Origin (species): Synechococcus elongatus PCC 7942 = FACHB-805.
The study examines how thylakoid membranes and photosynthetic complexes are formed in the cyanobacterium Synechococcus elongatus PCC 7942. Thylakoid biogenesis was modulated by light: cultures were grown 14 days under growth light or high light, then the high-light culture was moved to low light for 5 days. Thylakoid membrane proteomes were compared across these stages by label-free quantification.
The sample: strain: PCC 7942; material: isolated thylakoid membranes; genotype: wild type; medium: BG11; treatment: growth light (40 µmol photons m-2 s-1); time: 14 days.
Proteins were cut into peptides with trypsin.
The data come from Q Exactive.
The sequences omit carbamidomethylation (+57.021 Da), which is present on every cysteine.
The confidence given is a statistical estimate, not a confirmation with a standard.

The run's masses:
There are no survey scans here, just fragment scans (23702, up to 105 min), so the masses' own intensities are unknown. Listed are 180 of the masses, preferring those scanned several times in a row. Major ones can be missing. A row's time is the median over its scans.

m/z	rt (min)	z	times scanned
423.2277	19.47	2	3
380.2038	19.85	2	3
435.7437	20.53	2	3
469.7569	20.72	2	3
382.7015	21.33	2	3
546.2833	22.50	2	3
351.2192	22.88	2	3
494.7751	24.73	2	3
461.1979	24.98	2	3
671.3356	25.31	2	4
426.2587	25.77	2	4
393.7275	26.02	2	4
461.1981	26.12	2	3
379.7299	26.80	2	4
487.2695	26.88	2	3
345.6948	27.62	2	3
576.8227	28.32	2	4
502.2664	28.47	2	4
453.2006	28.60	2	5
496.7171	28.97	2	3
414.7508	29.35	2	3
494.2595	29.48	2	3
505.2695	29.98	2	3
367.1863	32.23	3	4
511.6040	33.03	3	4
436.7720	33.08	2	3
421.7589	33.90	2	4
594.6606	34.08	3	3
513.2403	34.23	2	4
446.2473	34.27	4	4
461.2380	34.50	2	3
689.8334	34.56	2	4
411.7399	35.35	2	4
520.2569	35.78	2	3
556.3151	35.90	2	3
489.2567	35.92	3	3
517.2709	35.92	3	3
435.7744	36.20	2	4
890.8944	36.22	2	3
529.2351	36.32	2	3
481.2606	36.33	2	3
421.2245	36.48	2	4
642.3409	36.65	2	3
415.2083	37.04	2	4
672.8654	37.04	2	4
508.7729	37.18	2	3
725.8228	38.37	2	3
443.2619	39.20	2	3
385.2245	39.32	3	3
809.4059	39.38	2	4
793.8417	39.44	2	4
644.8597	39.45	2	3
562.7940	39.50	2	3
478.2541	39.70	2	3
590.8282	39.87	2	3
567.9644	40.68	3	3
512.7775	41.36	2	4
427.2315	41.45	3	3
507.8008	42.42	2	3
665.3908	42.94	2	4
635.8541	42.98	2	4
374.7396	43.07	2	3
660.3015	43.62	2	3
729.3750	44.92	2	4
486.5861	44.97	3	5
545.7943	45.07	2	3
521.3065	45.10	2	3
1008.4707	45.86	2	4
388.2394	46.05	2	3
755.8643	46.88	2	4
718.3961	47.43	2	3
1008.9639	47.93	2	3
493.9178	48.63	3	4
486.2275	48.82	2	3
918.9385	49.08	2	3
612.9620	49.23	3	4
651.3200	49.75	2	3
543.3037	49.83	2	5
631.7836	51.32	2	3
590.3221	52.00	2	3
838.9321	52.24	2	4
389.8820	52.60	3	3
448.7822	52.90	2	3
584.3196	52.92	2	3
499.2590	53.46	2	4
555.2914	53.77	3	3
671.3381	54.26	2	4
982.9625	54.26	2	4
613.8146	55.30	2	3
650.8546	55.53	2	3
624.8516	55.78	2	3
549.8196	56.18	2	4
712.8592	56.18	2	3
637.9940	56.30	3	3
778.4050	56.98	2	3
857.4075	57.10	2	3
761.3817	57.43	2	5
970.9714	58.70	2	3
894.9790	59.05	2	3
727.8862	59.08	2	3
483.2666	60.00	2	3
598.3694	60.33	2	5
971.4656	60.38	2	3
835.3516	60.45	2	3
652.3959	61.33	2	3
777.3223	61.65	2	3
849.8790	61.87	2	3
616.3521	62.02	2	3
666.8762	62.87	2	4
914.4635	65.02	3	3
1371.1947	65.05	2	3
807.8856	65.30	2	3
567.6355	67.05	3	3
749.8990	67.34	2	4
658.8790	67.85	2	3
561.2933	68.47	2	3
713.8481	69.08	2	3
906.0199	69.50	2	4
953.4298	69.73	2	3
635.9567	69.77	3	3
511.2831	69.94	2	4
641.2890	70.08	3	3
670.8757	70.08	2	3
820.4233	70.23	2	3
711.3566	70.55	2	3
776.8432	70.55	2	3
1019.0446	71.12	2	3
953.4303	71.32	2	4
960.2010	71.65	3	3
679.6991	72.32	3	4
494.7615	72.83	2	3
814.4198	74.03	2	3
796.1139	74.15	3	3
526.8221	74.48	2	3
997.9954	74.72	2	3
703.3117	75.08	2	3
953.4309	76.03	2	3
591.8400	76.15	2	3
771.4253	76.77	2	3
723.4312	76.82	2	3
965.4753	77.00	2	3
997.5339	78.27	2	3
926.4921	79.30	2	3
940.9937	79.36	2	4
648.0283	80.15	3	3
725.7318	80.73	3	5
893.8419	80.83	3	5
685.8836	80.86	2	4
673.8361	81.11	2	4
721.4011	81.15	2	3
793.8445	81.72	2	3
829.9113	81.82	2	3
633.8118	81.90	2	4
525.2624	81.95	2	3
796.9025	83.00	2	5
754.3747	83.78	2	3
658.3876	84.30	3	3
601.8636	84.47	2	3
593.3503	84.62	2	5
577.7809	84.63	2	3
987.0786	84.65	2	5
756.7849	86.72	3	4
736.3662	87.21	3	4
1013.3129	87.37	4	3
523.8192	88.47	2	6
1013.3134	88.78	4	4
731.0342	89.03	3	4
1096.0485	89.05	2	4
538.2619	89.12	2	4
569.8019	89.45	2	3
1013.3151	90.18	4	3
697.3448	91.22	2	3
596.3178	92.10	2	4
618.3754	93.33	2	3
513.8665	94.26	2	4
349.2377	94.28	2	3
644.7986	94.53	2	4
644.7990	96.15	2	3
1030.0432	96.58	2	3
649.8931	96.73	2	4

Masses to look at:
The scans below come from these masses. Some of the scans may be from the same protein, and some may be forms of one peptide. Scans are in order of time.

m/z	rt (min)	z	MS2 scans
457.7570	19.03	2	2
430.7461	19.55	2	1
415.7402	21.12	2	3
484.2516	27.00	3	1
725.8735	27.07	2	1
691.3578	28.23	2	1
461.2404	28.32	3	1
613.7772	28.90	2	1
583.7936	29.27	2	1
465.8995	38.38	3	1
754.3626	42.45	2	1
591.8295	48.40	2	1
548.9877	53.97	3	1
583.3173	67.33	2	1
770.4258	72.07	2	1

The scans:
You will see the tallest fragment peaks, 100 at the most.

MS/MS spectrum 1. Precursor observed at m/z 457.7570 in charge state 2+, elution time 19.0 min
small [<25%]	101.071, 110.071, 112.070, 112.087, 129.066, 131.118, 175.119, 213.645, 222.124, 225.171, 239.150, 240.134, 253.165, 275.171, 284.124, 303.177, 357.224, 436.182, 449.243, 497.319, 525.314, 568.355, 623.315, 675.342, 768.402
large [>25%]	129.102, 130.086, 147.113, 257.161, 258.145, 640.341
Candidates: {"RLSPADQK": "moderate"}
From: DUF4079 domain-containing protein (Synpcc7942_0465, Q31R22), if the peptide is right
What each peak is: 147.113 -> y1+, 275.171 -> y2+, 357.224 -> b3+, 525.314 -> b5+, 640.341 -> b6+, 768.402 -> b7+, 129.102 -> y1-H2O+, 130.086 -> y1-NH3+, 257.161 -> y2-H2O+, 258.145 -> y2-NH3+, 253.165 -> b2-NH3+, 623.315 -> b6-NH3+, 497.319 -> a5+, 449.243 -> p-NH3++, 284.124 -> PAD internal, 101.071 -> imm(Q), 112.087 -> imm(R-NH3)

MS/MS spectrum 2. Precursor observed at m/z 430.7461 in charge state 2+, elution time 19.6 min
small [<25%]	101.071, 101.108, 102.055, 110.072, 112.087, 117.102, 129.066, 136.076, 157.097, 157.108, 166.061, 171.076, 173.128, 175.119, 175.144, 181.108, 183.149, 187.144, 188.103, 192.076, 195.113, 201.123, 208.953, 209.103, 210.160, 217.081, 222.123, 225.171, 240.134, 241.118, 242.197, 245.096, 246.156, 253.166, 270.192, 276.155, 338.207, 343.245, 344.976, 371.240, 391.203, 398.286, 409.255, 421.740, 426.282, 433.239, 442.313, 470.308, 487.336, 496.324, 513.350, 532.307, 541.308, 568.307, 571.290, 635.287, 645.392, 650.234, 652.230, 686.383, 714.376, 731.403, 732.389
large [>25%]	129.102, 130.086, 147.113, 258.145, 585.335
Candidates: {"RITVDEK": "strong"}
From: Circadian clock oscillator protein KaiC (kaiC, Q79PF4)
What each peak is: 147.113 -> y1+, 276.155 -> y2+, 270.192 -> b2+, 371.240 -> b3+, 470.308 -> b4+, 585.335 -> b5+, 714.376 -> b6+, 129.102 -> y1-H2O+, 130.086 -> y1-NH3+, 258.145 -> y2-H2O+, 253.166 -> b2-NH3+, 568.307 -> b5-NH3+, 242.197 -> a2+, 343.245 -> a3+, 442.313 -> a4+, 686.383 -> a6+, 421.740 -> p-H2O++, 173.128 -> TV-CO internal, 201.123 -> TV internal, 101.108 -> imm(K), 102.055 -> imm(E), 112.087 -> imm(R-NH3)

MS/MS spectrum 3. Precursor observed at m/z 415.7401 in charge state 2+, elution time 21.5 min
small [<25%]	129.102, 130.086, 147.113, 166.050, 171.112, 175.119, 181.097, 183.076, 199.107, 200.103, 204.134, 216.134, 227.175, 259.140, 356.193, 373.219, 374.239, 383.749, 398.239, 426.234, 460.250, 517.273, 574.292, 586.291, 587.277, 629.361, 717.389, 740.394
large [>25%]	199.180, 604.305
Candidates: {"IISGSPTR": "very strong"}
From: Circadian clock oscillator protein KaiC (kaiC, Q79PF4)
What each peak is: 175.119 -> y1+, 373.219 -> y3+, 460.250 -> y4+, 517.273 -> y5+, 259.140 -> y5++, 604.305 -> y6+, 717.389 -> y7+, 227.175 -> b2+, 356.193 -> y3-NH3+, 586.291 -> y6-H2O+, 587.277 -> y6-NH3+, 199.180 -> a2+, 171.112 -> PT-CO internal, 181.097 -> PT-H2O internal, 199.107 -> PT internal

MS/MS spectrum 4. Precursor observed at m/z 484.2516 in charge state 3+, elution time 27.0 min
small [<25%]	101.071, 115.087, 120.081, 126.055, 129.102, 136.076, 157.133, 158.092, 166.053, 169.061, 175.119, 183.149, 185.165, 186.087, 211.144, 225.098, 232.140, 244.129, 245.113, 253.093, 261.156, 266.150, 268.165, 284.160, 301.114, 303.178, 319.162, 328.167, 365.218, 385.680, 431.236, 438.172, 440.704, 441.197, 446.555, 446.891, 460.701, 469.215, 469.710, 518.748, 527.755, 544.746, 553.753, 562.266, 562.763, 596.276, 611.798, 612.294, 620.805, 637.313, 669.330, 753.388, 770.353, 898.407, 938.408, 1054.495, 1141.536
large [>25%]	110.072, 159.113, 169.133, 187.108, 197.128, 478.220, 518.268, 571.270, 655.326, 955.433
Candidates: {"IPVSVGQDHSQAGR": "very strong"}
From: DUF4079 domain-containing protein (Synpcc7942_0465, Q31R22)
What each peak is: 175.119 -> y1+, 232.140 -> y2+, 303.178 -> y3+, 431.236 -> y4+, 518.268 -> y5+, 655.326 -> y6+, 328.167 -> y6++, 770.353 -> y7+, 385.680 -> y7++, 898.407 -> y8+, 955.433 -> y9+, 478.220 -> y9++, 1054.495 -> y10+, 527.755 -> y10++, 1141.536 -> y11+, 571.270 -> y11++, 620.805 -> y12++, 669.330 -> y13++, 446.555 -> y13+++, 211.144 -> b2+, 158.092 -> y1-NH3+, 637.313 -> y6-H2O+, 319.162 -> y6-H2O++, 440.704 -> y8-H2O++, 441.197 -> y8-NH3++, 938.408 -> y9-NH3+, 469.215 -> y9-H2O++, 469.710 -> y9-NH3++, 518.748 -> y10-H2O++, 562.266 -> y11-H2O++, 611.798 -> y12-H2O++, 612.294 -> y12-NH3++, 183.149 -> a2+, 159.113 -> VS-CO internal, 169.133 -> PV-CO internal, 186.087 -> GQ internal, 187.108 -> VS internal, 197.128 -> PV internal, 225.098 -> HS internal, 244.129 -> SVG internal, 253.093 -> DH internal, 266.150 -> PVS-H2O internal, 284.160 -> PVS internal, 301.114 -> GQD internal, 438.172 -> GQDH internal, 101.071 -> imm(Q), 110.072 -> imm(H), 446.891 -> y13+++ 13C, 562.763 -> y11-H2O++ 13C

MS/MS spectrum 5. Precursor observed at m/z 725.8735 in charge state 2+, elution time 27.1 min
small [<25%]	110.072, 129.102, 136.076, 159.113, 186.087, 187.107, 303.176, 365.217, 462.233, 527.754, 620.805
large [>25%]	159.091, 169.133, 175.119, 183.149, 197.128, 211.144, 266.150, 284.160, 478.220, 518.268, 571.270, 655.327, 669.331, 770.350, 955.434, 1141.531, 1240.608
The same neutral mass as scan 4, in a different charge state and at about the same time. The peaks in common include that scan's y7+, y9+, y9++, y10++, y11+, y11++, y12++ and y13++.
Candidates: {"IPVSVGQDHSQAGR": "very strong"}
From: DUF4079 domain-containing protein (Synpcc7942_0465, Q31R22)
What each peak is: 175.119 -> y1+, 303.176 -> y3+, 518.268 -> y5+, 655.327 -> y6+, 770.350 -> y7+, 955.434 -> y9+, 478.220 -> y9++, 527.754 -> y10++, 1141.531 -> y11+, 571.270 -> y11++, 1240.608 -> y12+, 620.805 -> y12++, 669.331 -> y13++, 211.144 -> b2+, 183.149 -> a2+, 159.113 -> VS-CO internal, 169.133 -> PV-CO internal, 186.087 -> GQ internal, 187.107 -> VS internal, 197.128 -> PV internal, 266.150 -> PVS-H2O internal, 284.160 -> PVS internal, 110.072 -> imm(H)

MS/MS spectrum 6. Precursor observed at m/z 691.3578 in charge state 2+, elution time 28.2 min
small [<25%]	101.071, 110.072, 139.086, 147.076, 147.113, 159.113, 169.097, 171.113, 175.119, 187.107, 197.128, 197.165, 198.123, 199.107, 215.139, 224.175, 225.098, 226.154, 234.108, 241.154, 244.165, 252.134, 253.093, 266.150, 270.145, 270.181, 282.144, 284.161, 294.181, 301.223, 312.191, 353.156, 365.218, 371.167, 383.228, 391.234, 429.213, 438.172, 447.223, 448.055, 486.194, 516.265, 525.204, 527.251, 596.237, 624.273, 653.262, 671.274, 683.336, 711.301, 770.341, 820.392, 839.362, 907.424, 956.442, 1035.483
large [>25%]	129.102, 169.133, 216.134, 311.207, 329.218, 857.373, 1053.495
Candidates: {"SKIPVSVGQDHSQ": "very strong"}
From: DUF4079 domain-containing protein (Synpcc7942_0465, Q31R22)
What each peak is: 147.076 -> y1+, 234.108 -> y2+, 371.167 -> y3+, 486.194 -> y4+, 671.274 -> y6+, 770.341 -> y7+, 857.373 -> y8+, 956.442 -> y9+, 1053.495 -> y10+, 527.251 -> y10++, 216.134 -> b2+, 329.218 -> b3+, 353.156 -> y3-H2O+, 596.237 -> y5-H2O+, 653.262 -> y6-H2O+, 839.362 -> y8-H2O+, 1035.483 -> y10-H2O+, 198.123 -> b2-H2O+, 199.107 -> b2-NH3+, 311.207 -> b3-H2O+, 312.191 -> b3-NH3+, 301.223 -> a3+, 159.113 -> VS-CO internal, 169.097 -> VS-H2O internal, 169.133 -> PV-CO internal, 187.107 -> VS internal, 197.128 -> PV internal, 225.098 -> HS internal, 253.093 -> DH internal, 266.150 -> PVS-H2O internal, 284.161 -> PVS internal, 383.228 -> PVSV internal, 438.172 -> GQDH internal, 101.071 -> imm(Q), 110.072 -> imm(H)

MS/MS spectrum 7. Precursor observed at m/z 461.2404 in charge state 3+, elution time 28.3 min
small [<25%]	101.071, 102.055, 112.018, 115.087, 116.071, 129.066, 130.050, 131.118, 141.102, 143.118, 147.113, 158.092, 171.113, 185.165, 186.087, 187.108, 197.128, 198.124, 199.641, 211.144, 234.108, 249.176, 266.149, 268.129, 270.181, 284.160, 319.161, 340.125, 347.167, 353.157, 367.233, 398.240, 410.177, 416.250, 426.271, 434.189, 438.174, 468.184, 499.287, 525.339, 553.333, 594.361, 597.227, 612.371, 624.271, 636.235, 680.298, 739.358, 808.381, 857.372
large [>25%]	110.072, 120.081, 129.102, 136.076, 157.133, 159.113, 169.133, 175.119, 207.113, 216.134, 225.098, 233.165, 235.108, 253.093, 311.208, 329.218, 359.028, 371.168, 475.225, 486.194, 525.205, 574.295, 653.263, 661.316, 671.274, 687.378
The same neutral mass as scan 6, at another charge and at about the same time. Recurring here: that scan's b2+, b3+, y2+, y3+, y4+, y6+ and y8+.
Candidates: {"SKIPVSVGQDHSQ": "very strong"}
From: DUF4079 domain-containing protein (Synpcc7942_0465, Q31R22)
What each peak is: 234.108 -> y2+, 371.168 -> y3+, 186.087 -> y3++, 486.194 -> y4+, 671.274 -> y6+, 857.372 -> y8+, 216.134 -> b2+, 329.218 -> b3+, 426.271 -> b4+, 525.339 -> b5+, 612.371 -> b6+, 129.066 -> y1-H2O+, 130.050 -> y1-NH3+, 353.157 -> y3-H2O+, 468.184 -> y4-H2O+, 597.227 -> y5-NH3+, 653.263 -> y6-H2O+, 198.124 -> b2-H2O+, 311.208 -> b3-H2O+, 594.361 -> b6-H2O+, 266.149 -> PVS-H2O internal, 284.160 -> PVS internal, 340.125 -> DHS internal, 438.174 -> GQDH internal, 101.071 -> imm(Q), 110.072 -> imm(H)

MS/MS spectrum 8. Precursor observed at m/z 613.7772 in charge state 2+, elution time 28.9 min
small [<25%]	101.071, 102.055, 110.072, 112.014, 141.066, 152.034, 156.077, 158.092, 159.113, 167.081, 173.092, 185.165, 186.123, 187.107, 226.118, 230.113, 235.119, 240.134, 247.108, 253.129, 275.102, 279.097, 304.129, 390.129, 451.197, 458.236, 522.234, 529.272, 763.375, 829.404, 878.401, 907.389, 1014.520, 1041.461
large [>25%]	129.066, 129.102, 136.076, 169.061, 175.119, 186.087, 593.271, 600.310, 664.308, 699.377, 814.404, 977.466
Candidates: {"GQYDVAAAM(ox)ER": "very strong"}
From: acid phosphatase (Synpcc7942_0787, Q31Q50)
What each peak is: 175.119 -> y1+, 451.197 -> y3+, 522.234 -> y4+, 593.271 -> y5+, 664.308 -> y6+, 763.375 -> y7+, 878.401 -> y8+, 1041.461 -> y9+, 186.087 -> b2+, 458.236 -> y4-CH4SO+, 529.272 -> y5-CH4SO+, 600.310 -> y6-CH4SO+, 699.377 -> y7-CH4SO+, 814.404 -> y8-CH4SO+, 977.466 -> y9-CH4SO+, 169.061 -> b2-NH3+, 158.092 -> a2+, 279.097 -> YD internal, 101.071 -> imm(Q), 102.055 -> imm(E), 136.076 -> imm(Y)

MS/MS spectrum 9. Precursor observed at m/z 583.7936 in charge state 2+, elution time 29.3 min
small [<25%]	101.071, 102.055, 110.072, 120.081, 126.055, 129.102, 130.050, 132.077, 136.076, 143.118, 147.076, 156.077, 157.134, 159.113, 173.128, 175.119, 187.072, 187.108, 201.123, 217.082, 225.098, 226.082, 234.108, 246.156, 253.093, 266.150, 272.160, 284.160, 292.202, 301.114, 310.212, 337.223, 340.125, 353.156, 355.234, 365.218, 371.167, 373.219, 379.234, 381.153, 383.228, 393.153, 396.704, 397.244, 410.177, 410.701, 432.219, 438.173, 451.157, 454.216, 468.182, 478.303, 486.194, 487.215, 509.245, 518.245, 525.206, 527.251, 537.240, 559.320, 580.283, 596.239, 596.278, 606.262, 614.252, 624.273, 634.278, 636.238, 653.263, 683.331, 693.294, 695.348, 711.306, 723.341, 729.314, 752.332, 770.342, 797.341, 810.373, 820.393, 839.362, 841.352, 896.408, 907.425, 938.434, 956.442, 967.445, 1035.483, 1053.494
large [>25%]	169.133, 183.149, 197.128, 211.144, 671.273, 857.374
Compared with scan 7, the neutral mass is about 215.13 Da lighter. The peaks in common include that scan's y2+, y3+, y4+, y6+ and y8+. Moved by the same mass: scan 7's b4+ to 211.144 (b2+ here), b5+ to 310.212 (b3+ here), b6+ to 397.244 (b4+ here).
Candidates: {"IPVSVGQDHSQ": "very strong"}
From: DUF4079 domain-containing protein (Synpcc7942_0465, Q31R22)
What each peak is: 147.076 -> y1+, 234.108 -> y2+, 371.167 -> y3+, 486.194 -> y4+, 614.252 -> y5+, 671.273 -> y6+, 770.342 -> y7+, 857.374 -> y8+, 956.442 -> y9+, 1053.494 -> y10+, 527.251 -> y10++, 211.144 -> b2+, 310.212 -> b3+, 397.244 -> b4+, 130.050 -> y1-NH3+, 217.082 -> y2-NH3+, 353.156 -> y3-H2O+, 468.182 -> y4-H2O+, 596.239 -> y5-H2O+, 653.263 -> y6-H2O+, 752.332 -> y7-H2O+, 839.362 -> y8-H2O+, 938.434 -> y9-H2O+, 1035.483 -> y10-H2O+, 518.245 -> y10-H2O++, 292.202 -> b3-H2O+, 379.234 -> b4-H2O+, 478.303 -> b5-H2O+, 183.149 -> a2+, 159.113 -> VS-CO internal, 169.133 -> PV-CO internal, 187.108 -> VS internal, 197.128 -> PV internal, 225.098 -> HS internal, 253.093 -> DH internal, 266.150 -> PVS-H2O internal, 284.160 -> PVS internal, 301.114 -> GQD internal, 340.125 -> DHS internal, 381.153 -> QDH internal, 383.228 -> PVSV internal, 438.173 -> GQDH internal, 101.071 -> imm(Q), 110.072 -> imm(H)

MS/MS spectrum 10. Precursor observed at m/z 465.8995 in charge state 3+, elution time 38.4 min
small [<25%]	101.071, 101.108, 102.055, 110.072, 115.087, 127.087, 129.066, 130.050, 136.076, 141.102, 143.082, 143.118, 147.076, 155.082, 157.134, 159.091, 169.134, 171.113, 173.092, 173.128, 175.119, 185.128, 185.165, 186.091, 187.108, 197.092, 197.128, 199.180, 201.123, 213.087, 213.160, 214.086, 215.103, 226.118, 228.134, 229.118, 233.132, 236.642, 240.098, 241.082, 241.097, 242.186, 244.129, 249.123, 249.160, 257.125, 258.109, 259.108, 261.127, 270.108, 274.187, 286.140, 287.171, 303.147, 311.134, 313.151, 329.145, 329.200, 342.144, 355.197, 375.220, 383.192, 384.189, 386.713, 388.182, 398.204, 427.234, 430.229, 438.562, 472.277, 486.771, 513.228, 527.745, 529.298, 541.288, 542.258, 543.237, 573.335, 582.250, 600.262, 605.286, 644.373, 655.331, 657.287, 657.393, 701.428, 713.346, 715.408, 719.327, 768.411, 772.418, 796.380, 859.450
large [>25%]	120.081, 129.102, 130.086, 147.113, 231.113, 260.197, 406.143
Candidates: {"EFM(ox)ISDKGPDIK": "very strong"}
From: Circadian clock oscillator protein KaiC (kaiC, Q79PF4)
What each peak is: 147.113 -> y1+, 260.197 -> y2+, 375.220 -> y3+, 472.277 -> y4+, 236.642 -> y4++, 529.298 -> y5+, 657.393 -> y6+, 329.200 -> y6++, 772.418 -> y7+, 386.713 -> y7++, 859.450 -> y8+, 430.229 -> y8++, 486.771 -> y9++, 129.102 -> y1-H2O+, 130.086 -> y1-NH3+, 242.186 -> y2-H2O+, 259.108 -> b2-H2O+, 406.143 -> b3-H2O+, 102.055 -> a1+, 249.123 -> a2+, 270.108 -> GPD internal, 383.192 -> GPDI internal, 388.182 -> SDKG internal, 398.204 -> DKGP internal, 101.108 -> imm(K), 120.081 -> imm(F)

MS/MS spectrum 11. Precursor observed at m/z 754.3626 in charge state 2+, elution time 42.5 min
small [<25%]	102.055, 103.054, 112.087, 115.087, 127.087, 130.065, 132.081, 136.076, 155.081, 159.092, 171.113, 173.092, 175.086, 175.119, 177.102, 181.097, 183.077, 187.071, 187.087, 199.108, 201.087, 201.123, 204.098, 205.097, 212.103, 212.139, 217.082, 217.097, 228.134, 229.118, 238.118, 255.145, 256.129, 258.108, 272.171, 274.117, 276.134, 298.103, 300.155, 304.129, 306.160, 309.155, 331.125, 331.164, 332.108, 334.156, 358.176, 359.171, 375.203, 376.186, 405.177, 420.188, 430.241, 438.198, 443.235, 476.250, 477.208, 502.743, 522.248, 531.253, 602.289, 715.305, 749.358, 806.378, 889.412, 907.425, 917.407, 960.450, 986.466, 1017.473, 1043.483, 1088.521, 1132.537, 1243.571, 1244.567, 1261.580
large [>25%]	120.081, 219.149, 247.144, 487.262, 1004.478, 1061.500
Candidates: {"FVEAGPTGFDGGTPR": "very strong"}
From: DUF4079 domain-containing protein (Synpcc7942_0465, Q31R22)
What each peak is: 175.119 -> y1+, 272.171 -> y2+, 430.241 -> y4+, 487.262 -> y5+, 602.289 -> y6+, 749.358 -> y7+, 806.378 -> y8+, 907.425 -> y9+, 1004.478 -> y10+, 502.743 -> y10++, 1061.500 -> y11+, 531.253 -> y11++, 1132.537 -> y12+, 1261.580 -> y13+, 247.144 -> b2+, 376.186 -> b3+, 255.145 -> y2-NH3+, 889.412 -> y9-H2O+, 986.466 -> y10-H2O+, 1043.483 -> y11-H2O+, 522.248 -> y11-H2O++, 1243.571 -> y13-H2O+, 358.176 -> b3-H2O+, 219.149 -> a2+, 127.087 -> GP-CO internal, 155.081 -> GP internal, 171.113 -> PT-CO internal, 173.092 -> EA-CO internal, 177.102 -> GF-CO internal, 181.097 -> PT-H2O internal, 183.077 -> EA-H2O internal, 199.108 -> PT internal, 201.087 -> EA internal, 201.123 -> VE-CO internal, 205.097 -> GF internal, 229.118 -> VE internal, 238.118 -> GPT-H2O internal, 256.129 -> GPT internal, 258.108 -> EAG internal, 300.155 -> VEA internal, 331.125 -> DGGT internal, 102.055 -> imm(E), 112.087 -> imm(R-NH3), 120.081 -> imm(F), 1244.567 -> y13-H2O+ 13C

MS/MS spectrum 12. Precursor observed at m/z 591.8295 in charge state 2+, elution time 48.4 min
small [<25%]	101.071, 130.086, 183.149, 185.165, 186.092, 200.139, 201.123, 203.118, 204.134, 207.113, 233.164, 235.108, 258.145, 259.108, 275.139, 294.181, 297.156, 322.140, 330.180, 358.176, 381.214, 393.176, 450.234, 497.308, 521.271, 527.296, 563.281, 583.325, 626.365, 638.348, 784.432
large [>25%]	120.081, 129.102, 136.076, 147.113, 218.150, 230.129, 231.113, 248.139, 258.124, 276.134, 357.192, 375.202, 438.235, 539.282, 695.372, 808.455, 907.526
Candidates: {"QFVIGVTGYAK": "very strong"}
From: Circadian clock oscillator protein KaiC (kaiC, Q79PF4)
What each peak is: 147.113 -> y1+, 218.150 -> y2+, 381.214 -> y3+, 438.235 -> y4+, 539.282 -> y5+, 638.348 -> y6+, 695.372 -> y7+, 808.455 -> y8+, 907.526 -> y9+, 276.134 -> b2+, 375.202 -> b3+, 129.102 -> y1-H2O+, 130.086 -> y1-NH3+, 200.139 -> y2-H2O+, 201.123 -> y2-NH3+, 521.271 -> y5-H2O+, 258.124 -> b2-H2O+, 259.108 -> b2-NH3+, 357.192 -> b3-H2O+, 358.176 -> b3-NH3+, 527.296 -> b5-H2O+, 626.365 -> b6-H2O+, 784.432 -> b8-H2O+, 101.071 -> a1+, 248.139 -> a2+, 207.113 -> YA-CO internal, 235.108 -> YA internal, 258.145 -> GVT internal, 322.140 -> TGY internal, 393.176 -> TGYA internal, 120.081 -> imm(F), 136.076 -> imm(Y)

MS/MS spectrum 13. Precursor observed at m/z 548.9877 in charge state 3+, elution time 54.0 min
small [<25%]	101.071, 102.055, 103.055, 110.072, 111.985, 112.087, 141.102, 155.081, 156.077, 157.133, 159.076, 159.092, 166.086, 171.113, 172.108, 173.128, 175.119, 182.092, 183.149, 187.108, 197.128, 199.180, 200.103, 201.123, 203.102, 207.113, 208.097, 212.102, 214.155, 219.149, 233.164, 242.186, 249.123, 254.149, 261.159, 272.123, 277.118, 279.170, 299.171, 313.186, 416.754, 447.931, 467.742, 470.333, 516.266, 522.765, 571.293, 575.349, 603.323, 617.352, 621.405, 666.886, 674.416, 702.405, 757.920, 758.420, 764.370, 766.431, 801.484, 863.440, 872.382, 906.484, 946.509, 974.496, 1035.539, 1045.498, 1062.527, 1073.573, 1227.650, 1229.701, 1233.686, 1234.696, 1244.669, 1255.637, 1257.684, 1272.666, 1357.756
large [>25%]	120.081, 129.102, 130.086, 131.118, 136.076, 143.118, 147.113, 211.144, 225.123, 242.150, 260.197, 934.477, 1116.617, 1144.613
Candidates: {"IQAVFERPYAPLLK": "very strong"}
From: acid phosphatase (Synpcc7942_0787, Q31Q50)
What each peak is: 147.113 -> y1+, 260.197 -> y2+, 470.333 -> y4+, 801.484 -> y7+, 1233.686 -> y10+, 617.352 -> y10++, 666.886 -> y11++, 702.405 -> y12++, 766.431 -> y13++, 242.150 -> b2+, 313.186 -> b3+, 1272.666 -> b11+, 129.102 -> y1-H2O+, 130.086 -> y1-NH3+, 242.186 -> y2-H2O+, 757.920 -> y13-NH3++, 225.123 -> b2-NH3+, 1255.637 -> b11-NH3+, 214.155 -> a2+, 1244.669 -> a11+, 299.171 -> QAV internal, 101.071 -> imm(Q), 102.055 -> imm(E), 112.087 -> imm(R-NH3), 120.081 -> imm(F), 136.076 -> imm(Y), 758.420 -> y13-NH3++ 13C, 1234.696 -> y10+ 13C

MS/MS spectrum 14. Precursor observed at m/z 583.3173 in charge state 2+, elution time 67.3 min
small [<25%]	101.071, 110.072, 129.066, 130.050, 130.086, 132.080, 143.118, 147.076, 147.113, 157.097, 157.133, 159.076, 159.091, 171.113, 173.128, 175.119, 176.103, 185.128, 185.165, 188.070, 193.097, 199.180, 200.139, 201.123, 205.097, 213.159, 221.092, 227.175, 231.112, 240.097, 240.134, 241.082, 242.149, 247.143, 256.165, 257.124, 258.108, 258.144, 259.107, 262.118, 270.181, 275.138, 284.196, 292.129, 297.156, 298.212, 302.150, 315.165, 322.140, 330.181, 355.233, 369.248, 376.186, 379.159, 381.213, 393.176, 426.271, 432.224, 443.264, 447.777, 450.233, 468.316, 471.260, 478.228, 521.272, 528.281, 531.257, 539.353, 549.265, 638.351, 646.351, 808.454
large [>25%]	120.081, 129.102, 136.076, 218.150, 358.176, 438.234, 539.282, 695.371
Relative to scan 12, the neutral mass is about 17.02 Da lighter. The peaks in common include scan 12's y1+, y2+, y3+, y4+, y5+, y6+, y7+ and y8+. Shifted by that mass: scan 12's b2+ to 259.107, b3+ to 358.176.
Candidates: {"(pyro)-QFVIGVTGYAK": "very strong"}
From: Circadian clock oscillator protein KaiC (kaiC, Q79PF4)
What each peak is: 147.113 -> y1+, 218.150 -> y2+, 381.213 -> y3+, 438.234 -> y4+, 539.282 -> y5+, 638.351 -> y6+, 695.371 -> y7+, 808.454 -> y8+, 259.107 -> b2+, 358.176 -> b3+, 471.260 -> b4+, 528.281 -> b5+, 129.102 -> y1-H2O+, 130.086 -> y1-NH3+, 200.139 -> y2-H2O+, 201.123 -> y2-NH3+, 521.272 -> y5-H2O+, 231.112 -> a2+, 330.181 -> a3+, 443.264 -> a4+, 143.118 -> IG-CO internal, 157.097 -> GV internal, 159.076 -> TG internal, 171.113 -> IG internal, 185.165 -> VI-CO internal, 193.097 -> GY-CO internal, 213.159 -> VI internal, 221.092 -> GY internal, 240.134 -> GVT-H2O internal, 247.143 -> FV internal, 258.144 -> GVT internal, 270.181 -> VIG internal, 292.129 -> GYA internal, 315.165 -> GVTG internal, 322.140 -> TGY internal, 369.248 -> VIGV internal, 393.176 -> TGYA internal, 101.071 -> imm(Q), 120.081 -> imm(F), 136.076 -> imm(Y)

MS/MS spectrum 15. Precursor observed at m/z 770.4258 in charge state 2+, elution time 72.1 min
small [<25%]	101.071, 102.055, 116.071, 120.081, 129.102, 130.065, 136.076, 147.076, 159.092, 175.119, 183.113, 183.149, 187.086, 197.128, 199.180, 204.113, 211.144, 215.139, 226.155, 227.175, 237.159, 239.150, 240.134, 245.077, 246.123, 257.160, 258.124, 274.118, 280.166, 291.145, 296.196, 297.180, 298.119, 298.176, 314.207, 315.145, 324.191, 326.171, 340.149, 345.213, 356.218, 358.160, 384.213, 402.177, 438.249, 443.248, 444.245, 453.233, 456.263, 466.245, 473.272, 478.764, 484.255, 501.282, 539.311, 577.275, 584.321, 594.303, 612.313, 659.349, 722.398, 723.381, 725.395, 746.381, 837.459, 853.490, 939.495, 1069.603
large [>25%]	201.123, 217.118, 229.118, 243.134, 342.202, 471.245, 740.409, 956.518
Candidates: {"DLLEIPLSWQKPT": "very strong"}
From: DUF4079 domain-containing protein (Synpcc7942_0465, Q31R22)
What each peak is: 217.118 -> y2+, 345.213 -> y3+, 473.272 -> y4+, 659.349 -> y5+, 746.381 -> y6+, 956.518 -> y8+, 478.764 -> y8++, 1069.603 -> y9+, 229.118 -> b2+, 342.202 -> b3+, 471.245 -> b4+, 102.055 -> y1-H2O+, 939.495 -> y8-NH3+, 324.191 -> b3-H2O+, 453.233 -> b4-H2O+, 201.123 -> a2+, 314.207 -> a3+, 443.248 -> a4+, 183.149 -> IP-CO internal, 199.180 -> LL-CO internal, 211.144 -> IP internal, 215.139 -> LE-CO internal, 226.155 -> KP internal, 227.175 -> LL internal, 243.134 -> LE internal, 246.123 -> SW-CO internal, 257.160 -> QK internal, 274.118 -> SW internal, 280.166 -> PLS-H2O internal, 298.176 -> PLS internal, 315.145 -> WQ internal, 356.218 -> LLE internal, 402.177 -> SWQ internal, 484.255 -> PLSW internal, 612.313 -> PLSWQ internal, 740.409 -> PLSWQK internal, 101.071 -> imm(Q), 159.092 -> imm(W)

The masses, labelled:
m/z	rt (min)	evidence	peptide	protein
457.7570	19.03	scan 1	RLSPADQK (uncertain)	DUF4079 domain-containing protein (Q31R22), if the peptide is right
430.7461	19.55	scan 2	RITVDEK	kaiC
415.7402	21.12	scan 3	IISGSPTR	kaiC
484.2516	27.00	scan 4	IPVSVGQDHSQAGR	DUF4079 domain-containing protein (Q31R22)
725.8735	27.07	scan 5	IPVSVGQDHSQAGR	DUF4079 domain-containing protein (Q31R22)
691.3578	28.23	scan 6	SKIPVSVGQDHSQ	DUF4079 domain-containing protein (Q31R22)
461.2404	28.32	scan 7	SKIPVSVGQDHSQ	DUF4079 domain-containing protein (Q31R22)
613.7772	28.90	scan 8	GQYDVAAAM(ox)ER	acid phosphatase (Q31Q50)
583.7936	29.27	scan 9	IPVSVGQDHSQ	DUF4079 domain-containing protein (Q31R22)
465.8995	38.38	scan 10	EFM(ox)ISDKGPDIK	kaiC
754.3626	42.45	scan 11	FVEAGPTGFDGGTPR	DUF4079 domain-containing protein (Q31R22)
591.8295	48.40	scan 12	QFVIGVTGYAK	kaiC
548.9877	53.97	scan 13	IQAVFERPYAPLLK	acid phosphatase (Q31Q50)
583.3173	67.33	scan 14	(pyro)-QFVIGVTGYAK	kaiC
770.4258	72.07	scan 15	DLLEIPLSWQKPT	DUF4079 domain-containing protein (Q31R22)

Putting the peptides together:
- Scans 2, 3, 10, 12 and 14: 4 peptides of Circadian clock oscillator protein KaiC (kaiC, Q79PF4). These scans cover residues 394-404, 469-480 and 489-502 of its 519 residues.
- Scans 4, 5, 6, 7, 9, 11 and 15: 5 peptides of DUF4079 domain-containing protein (Synpcc7942_0465, Q31R22). These scans cover residues 45-60, 82-96 and 212-224 of its 241 residues. Scan 1 may belong here too.
- Scans 8 and 13: 2 peptides of acid phosphatase (Synpcc7942_0787, Q31Q50). These scans cover residues 58-68 and 94-107 of its 292 residues.